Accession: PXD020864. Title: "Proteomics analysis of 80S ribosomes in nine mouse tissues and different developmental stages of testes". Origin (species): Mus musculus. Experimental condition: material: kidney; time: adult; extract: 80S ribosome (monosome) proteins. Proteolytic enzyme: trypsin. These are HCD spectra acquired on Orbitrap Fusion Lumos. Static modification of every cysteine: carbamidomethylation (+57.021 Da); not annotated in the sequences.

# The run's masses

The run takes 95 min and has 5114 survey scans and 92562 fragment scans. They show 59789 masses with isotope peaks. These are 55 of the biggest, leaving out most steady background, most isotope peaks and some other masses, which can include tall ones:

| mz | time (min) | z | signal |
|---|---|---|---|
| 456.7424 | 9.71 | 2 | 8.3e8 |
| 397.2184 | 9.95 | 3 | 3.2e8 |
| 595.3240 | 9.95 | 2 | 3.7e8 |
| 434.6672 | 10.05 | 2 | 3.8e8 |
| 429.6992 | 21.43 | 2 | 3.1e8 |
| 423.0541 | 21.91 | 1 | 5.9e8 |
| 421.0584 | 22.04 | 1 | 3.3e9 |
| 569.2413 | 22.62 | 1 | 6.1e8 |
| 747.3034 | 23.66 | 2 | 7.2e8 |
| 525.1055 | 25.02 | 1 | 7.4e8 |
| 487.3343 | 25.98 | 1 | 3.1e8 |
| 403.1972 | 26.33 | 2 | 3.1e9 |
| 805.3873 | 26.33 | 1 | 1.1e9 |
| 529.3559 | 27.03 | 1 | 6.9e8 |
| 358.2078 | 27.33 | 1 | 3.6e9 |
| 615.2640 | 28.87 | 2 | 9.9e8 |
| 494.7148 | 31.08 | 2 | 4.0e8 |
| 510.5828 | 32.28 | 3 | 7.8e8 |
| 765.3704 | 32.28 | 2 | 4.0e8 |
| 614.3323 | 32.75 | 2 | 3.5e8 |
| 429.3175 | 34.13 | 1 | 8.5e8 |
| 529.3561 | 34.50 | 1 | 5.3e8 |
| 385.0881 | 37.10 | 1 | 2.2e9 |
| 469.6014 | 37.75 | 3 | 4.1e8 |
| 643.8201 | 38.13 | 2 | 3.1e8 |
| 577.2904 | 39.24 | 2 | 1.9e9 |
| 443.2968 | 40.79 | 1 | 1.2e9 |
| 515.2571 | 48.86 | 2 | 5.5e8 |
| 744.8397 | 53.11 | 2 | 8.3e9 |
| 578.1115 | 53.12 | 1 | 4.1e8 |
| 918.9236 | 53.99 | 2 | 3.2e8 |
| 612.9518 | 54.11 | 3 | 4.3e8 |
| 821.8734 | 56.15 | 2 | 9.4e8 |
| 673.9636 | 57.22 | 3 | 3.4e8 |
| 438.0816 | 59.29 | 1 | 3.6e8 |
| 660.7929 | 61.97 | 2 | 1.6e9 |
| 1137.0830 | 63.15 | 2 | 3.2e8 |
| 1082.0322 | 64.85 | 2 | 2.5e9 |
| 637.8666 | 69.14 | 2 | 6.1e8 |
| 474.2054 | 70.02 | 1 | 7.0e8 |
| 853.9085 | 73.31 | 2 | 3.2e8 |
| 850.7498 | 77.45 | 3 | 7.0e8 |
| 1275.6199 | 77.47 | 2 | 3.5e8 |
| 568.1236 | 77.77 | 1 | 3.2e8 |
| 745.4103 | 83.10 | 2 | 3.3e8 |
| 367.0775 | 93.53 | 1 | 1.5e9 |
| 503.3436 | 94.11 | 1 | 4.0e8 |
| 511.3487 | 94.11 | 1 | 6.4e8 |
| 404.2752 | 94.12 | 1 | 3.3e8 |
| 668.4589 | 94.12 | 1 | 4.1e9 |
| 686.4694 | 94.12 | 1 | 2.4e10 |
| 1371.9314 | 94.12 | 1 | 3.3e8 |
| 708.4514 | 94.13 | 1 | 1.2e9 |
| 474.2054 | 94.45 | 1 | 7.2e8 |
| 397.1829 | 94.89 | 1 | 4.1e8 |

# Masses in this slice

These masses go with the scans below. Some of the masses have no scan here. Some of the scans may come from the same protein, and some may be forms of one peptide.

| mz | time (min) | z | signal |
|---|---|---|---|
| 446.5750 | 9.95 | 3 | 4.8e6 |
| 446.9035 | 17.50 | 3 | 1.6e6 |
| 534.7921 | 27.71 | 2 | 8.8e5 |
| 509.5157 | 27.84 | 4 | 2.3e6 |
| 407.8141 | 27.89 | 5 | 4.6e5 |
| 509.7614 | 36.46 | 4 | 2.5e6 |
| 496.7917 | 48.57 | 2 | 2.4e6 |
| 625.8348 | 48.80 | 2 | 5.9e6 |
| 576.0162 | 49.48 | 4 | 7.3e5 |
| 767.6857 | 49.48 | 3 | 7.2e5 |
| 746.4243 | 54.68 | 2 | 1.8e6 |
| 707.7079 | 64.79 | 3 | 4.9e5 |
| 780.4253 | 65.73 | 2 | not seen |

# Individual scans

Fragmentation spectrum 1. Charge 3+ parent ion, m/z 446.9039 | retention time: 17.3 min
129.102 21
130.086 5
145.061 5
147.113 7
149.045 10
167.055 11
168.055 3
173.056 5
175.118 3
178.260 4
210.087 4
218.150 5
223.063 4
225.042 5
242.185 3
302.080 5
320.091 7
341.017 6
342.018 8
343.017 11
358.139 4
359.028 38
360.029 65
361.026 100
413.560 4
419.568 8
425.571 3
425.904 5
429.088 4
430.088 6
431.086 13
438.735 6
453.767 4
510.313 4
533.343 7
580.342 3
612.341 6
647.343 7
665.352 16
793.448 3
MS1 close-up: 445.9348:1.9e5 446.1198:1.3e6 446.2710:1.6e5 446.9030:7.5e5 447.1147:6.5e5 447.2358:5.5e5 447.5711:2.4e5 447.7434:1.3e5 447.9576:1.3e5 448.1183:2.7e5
Peptide matches:
  N(deam)GM(ox)ILKPHFHK: 0.99
Source protein: Large ribosomal subunit protein eL13 (Rpl13, P47963)
Fragment ions: y(1)-18 at 129.102; y(1)-17 at 130.086; a(2) at 145.061; y(1) at 147.113; b(2) at 173.056; b(3)-18 at 302.080; b(3) at 320.091; p-64^3+ at 425.571; p-64^3+ iso1 at 425.904; y(7)^2+ at 453.767; y(8)^2+ at 510.313; y(10)-64^2+ at 580.342; y(10)^2+ at 612.341; y(5) at 665.352; y(6) at 793.448

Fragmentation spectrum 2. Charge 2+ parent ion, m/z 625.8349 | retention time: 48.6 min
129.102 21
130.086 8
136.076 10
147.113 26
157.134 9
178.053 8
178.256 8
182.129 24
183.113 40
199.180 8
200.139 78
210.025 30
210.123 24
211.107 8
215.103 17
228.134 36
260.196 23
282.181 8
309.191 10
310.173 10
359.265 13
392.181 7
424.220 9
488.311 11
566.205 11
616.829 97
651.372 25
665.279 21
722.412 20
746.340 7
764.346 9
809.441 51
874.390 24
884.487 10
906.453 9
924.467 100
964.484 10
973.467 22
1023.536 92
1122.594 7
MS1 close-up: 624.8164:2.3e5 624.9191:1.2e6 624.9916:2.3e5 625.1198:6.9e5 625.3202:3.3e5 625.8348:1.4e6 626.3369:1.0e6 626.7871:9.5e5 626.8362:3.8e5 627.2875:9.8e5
Peptide matches:
  QVVDSAYEVIK: 0.99
Source protein: L-lactate dehydrogenase A chain (Ldha, P06151)
Fragment ions: y(1)-18 at 129.102; y(1)-17 at 130.086; imm(Y) at 136.076; y(1) at 147.113; a(2) at 200.139; b(2)-18 at 210.123; b(2)-17 at 211.107; int(VD) at 215.103; b(2) at 228.134; y(2) at 260.196; b(3)-18 at 309.191; b(3)-17 at 310.173; y(3) at 359.265; int(YEV) at 392.181; b(4)-18 at 424.220; y(4) at 488.311; p-18^2+ at 616.829; y(5) at 651.372; y(6) at 722.412; b(7)-17 at 746.340; y(7) at 809.441; b(8)-18 at 874.390; y(8)-18 at 906.453; y(8) at 924.467; b(9)-18 at 973.467; y(9) at 1023.536; y(10) at 1122.594

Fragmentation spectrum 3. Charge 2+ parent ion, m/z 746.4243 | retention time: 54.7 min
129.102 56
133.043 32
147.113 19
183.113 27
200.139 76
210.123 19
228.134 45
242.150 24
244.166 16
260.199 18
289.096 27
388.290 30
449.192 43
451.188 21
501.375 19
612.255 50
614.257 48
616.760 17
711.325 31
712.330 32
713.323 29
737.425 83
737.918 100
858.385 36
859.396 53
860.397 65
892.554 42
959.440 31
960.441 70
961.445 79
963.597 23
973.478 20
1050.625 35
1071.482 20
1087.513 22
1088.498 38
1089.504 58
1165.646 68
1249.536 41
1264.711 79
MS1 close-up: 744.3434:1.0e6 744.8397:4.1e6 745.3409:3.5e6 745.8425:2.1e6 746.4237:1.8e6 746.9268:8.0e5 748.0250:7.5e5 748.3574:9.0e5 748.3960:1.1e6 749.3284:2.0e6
Relative to scan 2, the neutral mass is about 241.18 Da heavier. Shared peaks include scan 2's b(2), y(1) and y(2). Moved by the same mass: scan 2's y(5) to 892.554 (y(7) here), y(6) to 963.597 (y(8) here), y(7) to 1050.625 (y(9) here), y(8) to 1165.646 (y(10) here), y(9) to 1264.711 (y(11) here).
Peptide matches:
  QVVDSAYEVIKLK: 0.99
Source protein: L-lactate dehydrogenase A chain (Ldha, P06151)
Fragment ions: y(1)-18 at 129.102; y(1) at 147.113; a(2) at 200.139; b(2)-18 at 210.123; b(2) at 228.134; y(2) at 260.199; y(3) at 388.290; y(4) at 501.375; p-18^2+ at 737.425; p-17^2+ at 737.918; y(7) at 892.554; y(8) at 963.597; b(9)-18 at 973.478; y(9) at 1050.625; b(10)-17 at 1087.513; y(10) at 1165.646; y(11) at 1264.711

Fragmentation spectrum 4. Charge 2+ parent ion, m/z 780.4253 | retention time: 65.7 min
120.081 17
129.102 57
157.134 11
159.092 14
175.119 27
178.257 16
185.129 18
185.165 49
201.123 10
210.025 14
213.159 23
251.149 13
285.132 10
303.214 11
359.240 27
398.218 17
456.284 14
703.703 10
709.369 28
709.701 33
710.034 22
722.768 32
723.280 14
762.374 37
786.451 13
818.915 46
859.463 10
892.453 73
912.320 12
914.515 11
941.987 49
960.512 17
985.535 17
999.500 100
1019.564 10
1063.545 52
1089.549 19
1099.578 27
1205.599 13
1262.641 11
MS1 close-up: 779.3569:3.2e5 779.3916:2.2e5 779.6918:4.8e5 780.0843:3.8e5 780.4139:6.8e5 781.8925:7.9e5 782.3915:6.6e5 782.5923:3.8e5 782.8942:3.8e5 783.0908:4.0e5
Peptide matches:
  ALLYNAQLEALQGR: 0.90
Source protein: Peroxisomal ATPase PEX1 (Pex1, Q5BL07)
Fragment ions: a(2) at 157.134; y(1) at 175.119; b(2) at 185.129; y(7) at 786.451; y(8) at 914.515; y(9) at 985.535; b(9)-17 at 999.500; y(10) at 1099.578; y(11) at 1262.641

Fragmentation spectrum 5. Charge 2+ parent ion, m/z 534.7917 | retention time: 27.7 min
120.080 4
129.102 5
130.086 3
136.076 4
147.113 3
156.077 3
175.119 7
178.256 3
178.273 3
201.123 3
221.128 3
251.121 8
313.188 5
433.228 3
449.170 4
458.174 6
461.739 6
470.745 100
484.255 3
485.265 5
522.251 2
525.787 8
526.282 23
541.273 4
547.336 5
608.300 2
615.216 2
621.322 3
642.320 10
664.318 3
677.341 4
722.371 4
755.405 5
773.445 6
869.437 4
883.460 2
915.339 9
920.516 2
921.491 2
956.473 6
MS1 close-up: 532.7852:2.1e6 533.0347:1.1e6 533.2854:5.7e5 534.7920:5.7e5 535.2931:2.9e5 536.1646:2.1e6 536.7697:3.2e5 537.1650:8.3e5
Peptide matches: unidentified

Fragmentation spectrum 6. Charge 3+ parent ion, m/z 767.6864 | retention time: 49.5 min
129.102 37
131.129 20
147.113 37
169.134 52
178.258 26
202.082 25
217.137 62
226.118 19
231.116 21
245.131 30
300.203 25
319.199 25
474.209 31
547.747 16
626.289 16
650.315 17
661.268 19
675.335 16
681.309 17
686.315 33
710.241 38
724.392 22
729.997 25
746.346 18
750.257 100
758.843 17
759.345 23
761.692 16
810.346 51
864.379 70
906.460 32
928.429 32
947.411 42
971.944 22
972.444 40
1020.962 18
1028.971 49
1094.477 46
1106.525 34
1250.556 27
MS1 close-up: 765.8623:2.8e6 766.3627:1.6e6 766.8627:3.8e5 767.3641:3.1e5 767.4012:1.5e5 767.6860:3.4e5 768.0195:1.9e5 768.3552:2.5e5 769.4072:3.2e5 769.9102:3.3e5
Peptide matches:
  LMNSKGEYQGVFHCAMETAK: 0.99
Source protein: Mitochondrial dicarboxylate carrier (Slc25a10, Q9QZD8)
Fragment ions: y(1)-18 at 129.102; y(1) at 147.113; int(NS) at 202.082; a(2) at 217.137; b(2) at 245.131; y(3) at 319.199; y(8)^2+ at 474.209; y(9)^2+ at 547.747; y(6) at 650.315; y(12)-17^2+ at 681.309; y(18)^3+ at 686.315; y(19)^3+ at 729.997; b(13)^2+ at 746.346; p-18^3+ at 761.692; y(7) at 810.346; y(15)^2+ at 864.379; y(16)^2+ at 928.429; y(8) at 947.411; y(17)^2+ at 971.944; y(17)^2+ iso1 at 972.444; y(18)^2+ at 1028.971; y(9) at 1094.477; y(11) at 1250.556

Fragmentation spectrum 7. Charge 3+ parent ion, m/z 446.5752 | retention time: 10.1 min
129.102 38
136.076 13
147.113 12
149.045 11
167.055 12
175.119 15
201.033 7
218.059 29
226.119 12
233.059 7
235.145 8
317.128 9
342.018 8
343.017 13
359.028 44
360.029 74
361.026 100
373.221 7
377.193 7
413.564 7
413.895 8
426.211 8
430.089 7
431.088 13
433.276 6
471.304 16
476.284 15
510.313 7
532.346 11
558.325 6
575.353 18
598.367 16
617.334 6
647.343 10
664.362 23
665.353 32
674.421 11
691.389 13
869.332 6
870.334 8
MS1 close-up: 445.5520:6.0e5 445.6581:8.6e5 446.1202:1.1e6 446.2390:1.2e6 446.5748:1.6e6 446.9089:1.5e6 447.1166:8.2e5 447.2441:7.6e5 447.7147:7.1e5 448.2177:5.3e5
Against scan 1, this peptide measures about 0.99 Da lighter. Shared peaks include scan 1's y(1), y(5) and y(8)^2+.
Peptide matches:
  NGM(ox)ILKPHFHK: 0.90
Source protein: Large ribosomal subunit protein eL13 (Rpl13, P47963)
Fragment ions: y(1)-18 at 129.102; y(1) at 147.113; y(8)^2+ at 510.313; y(5) at 665.353

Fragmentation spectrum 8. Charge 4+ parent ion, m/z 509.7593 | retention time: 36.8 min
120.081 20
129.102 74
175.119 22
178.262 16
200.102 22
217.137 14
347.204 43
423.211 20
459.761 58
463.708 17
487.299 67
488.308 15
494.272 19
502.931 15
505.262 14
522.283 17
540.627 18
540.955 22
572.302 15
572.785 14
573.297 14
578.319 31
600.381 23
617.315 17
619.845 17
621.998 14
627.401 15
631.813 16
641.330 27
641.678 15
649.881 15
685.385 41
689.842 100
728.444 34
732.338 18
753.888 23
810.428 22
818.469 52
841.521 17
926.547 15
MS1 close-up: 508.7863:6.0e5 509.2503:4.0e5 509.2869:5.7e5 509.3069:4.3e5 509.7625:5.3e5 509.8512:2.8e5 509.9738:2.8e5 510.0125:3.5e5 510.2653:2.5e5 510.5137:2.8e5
Peptide matches:
  N(deam)GMILKPHFHKDWQQR: 0.90
Source protein: Large ribosomal subunit protein eL13 (Rpl13, P47963)
Fragment ions: imm(F) at 120.081; y(1) at 175.119; y(11)^3+ at 502.931; p-18^4+ at 505.262; y(12)^3+ at 540.627; y(8)^2+ at 572.785; y(13)^3+ at 578.319; y(4) at 617.315; y(14)^3+ at 621.998; b(6)-17 at 641.330; y(10)^2+ at 689.842; y(5) at 732.338; y(11)^2+ at 753.888; y(12)^2+ at 810.428

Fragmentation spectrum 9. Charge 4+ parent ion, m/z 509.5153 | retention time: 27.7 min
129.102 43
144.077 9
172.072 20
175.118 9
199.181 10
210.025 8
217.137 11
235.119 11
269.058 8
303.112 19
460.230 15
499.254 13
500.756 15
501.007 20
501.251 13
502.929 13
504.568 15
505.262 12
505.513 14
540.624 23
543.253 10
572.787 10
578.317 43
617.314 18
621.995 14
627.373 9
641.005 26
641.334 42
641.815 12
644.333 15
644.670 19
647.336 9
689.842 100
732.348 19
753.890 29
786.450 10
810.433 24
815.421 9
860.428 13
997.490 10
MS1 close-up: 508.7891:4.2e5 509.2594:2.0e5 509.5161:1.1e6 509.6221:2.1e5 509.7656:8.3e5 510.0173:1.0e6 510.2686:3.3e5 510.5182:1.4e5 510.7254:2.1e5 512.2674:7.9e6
Compared with scan 8, this peptide measures about 0.98 Da lighter. The peaks in common include that scan's y(8)^2+, y(10)^2+, y(11)^2+, y(11)^3+, y(12)^2+, y(12)^3+, y(13)^3+ and y(14)^3+.
Peptide matches:
  NGMILKPHFHKDWQQR: 0.99
Source protein: Large ribosomal subunit protein eL13 (Rpl13, P47963)
Fragment ions: a(2) at 144.077; b(2) at 172.072; y(1) at 175.118; int(PH) at 235.119; b(3) at 303.112; y(10)^3+ at 460.230; y(7)^2+ at 499.254; y(11)^3+ at 502.929; p-17^4+ at 505.262; p-17^4+ iso1 at 505.513; y(12)^3+ at 540.624; y(8)^2+ at 572.787; y(13)^3+ at 578.317; y(4) at 617.314; y(14)^3+ at 621.995; y(15)^3+ at 641.005; int(PHFHK) at 647.336; y(10)^2+ at 689.842; y(5) at 732.348; y(11)^2+ at 753.890; y(12)^2+ at 810.433; y(7) at 997.490

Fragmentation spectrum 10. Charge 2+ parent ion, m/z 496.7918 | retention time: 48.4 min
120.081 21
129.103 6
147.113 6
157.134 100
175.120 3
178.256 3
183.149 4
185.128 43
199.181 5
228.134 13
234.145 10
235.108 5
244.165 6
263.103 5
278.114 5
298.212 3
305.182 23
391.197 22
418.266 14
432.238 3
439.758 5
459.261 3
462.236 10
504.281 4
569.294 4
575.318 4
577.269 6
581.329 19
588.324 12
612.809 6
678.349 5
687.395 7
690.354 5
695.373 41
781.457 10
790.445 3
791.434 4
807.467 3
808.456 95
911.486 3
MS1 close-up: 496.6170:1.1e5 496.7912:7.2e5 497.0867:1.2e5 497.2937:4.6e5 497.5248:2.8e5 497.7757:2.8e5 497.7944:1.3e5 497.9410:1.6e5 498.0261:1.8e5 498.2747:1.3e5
Peptide matches:
  AILNYIASK: 0.99
Source protein: Glutathione S-transferase A3 (Gsta3, P30115)
Fragment ions: y(1)-18 at 129.103; y(1) at 147.113; a(2) at 157.134; b(2) at 185.128; int(LN) at 228.134; y(2) at 234.145; int(NY) at 278.114; b(3) at 298.212; y(3) at 305.182; int(LNY) at 391.197; y(4) at 418.266; int(NYIA) at 462.236; int(ILNY) at 504.281; b(5) at 575.318; y(5) at 581.329; y(6)-17 at 678.349; y(6) at 695.373; y(7)-18 at 790.445; y(7)-17 at 791.434; y(7) at 808.456
Probably mixed in: FDSPESHVGVAWR, charge 3, m/z 496.24; its peaks: y(1) at 175.120; b(2) at 263.103; y(3) at 432.238; y(5) at 588.324; y(6) at 687.395; y(8) at 911.486

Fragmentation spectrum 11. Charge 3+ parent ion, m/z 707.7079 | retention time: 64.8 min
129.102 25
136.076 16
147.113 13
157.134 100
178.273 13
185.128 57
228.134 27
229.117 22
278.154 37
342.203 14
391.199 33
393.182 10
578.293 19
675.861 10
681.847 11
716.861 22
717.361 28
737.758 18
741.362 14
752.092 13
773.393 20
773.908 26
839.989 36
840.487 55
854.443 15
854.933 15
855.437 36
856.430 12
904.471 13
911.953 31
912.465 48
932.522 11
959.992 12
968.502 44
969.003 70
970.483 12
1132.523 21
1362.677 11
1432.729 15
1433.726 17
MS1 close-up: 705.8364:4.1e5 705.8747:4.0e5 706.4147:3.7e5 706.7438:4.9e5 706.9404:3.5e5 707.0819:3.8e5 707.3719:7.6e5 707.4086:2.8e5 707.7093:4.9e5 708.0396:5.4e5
Peptide matches:
  AILNYIATKYDLYGKDMK via the M+1 peak: 0.90
Source protein: Glutathione S-transferase A1 (Gsta1, P13745) (or a close relative)
Fragment ions: y(1)-18 at 129.102; imm(Y) at 136.076; y(1) at 147.113; a(2) at 157.134; b(2) at 185.128; int(LN) at 228.134; int(DL) at 229.117; y(2) at 278.154; int(LNY) at 391.199; y(3) at 393.182; y(5) at 578.293; y(12)^2+ at 716.861; y(12)^2+ iso1 at 717.361; y(6) at 741.362; y(13)^2+ at 773.393; y(7) at 854.443; y(14)^2+ at 854.933; y(14)^2+ iso1 at 855.437; y(15)^2+ at 911.953; y(16)-17^2+ at 959.992; y(16)^2+ at 968.502; y(16)^2+ iso1 at 969.003; y(9) at 1132.523; y(12) at 1432.729; y(12) iso1 at 1433.726

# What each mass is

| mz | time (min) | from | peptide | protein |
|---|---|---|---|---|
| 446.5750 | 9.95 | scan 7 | NGM(ox)ILKPHFHK | Rpl13 |
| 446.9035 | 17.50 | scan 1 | N(deam)GM(ox)ILKPHFHK | Rpl13 |
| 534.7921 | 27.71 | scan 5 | no label | - |
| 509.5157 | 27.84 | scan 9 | NGMILKPHFHKDWQQR | Rpl13 |
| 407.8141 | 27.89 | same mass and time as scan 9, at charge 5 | NGMILKPHFHKDWQQR | Rpl13 |
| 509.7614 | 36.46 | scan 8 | N(deam)GMILKPHFHKDWQQR | Rpl13 |
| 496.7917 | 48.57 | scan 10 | AILNYIASK | Gsta3 |
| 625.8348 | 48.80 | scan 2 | QVVDSAYEVIK | Ldha |
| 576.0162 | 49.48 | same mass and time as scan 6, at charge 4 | LMNSKGEYQGVFHCAMETAK | Slc25a10 |
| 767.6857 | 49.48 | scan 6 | LMNSKGEYQGVFHCAMETAK | Slc25a10 |
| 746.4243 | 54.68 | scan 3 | QVVDSAYEVIKLK | Ldha |
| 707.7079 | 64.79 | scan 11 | AILNYIATKYDLYGKDMK via the M+1 peak | Gsta1 (or a close relative) |
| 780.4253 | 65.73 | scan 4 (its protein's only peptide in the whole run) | ALLYNAQLEALQGR | Pex1 (rests on one peptide) |

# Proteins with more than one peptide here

- Scans 1, 7, 8 and 9: 2 peptides of Large ribosomal subunit protein eL13 (Rpl13, P47963). These scans cover residues 6-21 of its 211 residues.
- Scans 2 and 3: 2 peptides of L-lactate dehydrogenase A chain (Ldha, P06151). These scans cover residues 233-245 of its 332 residues.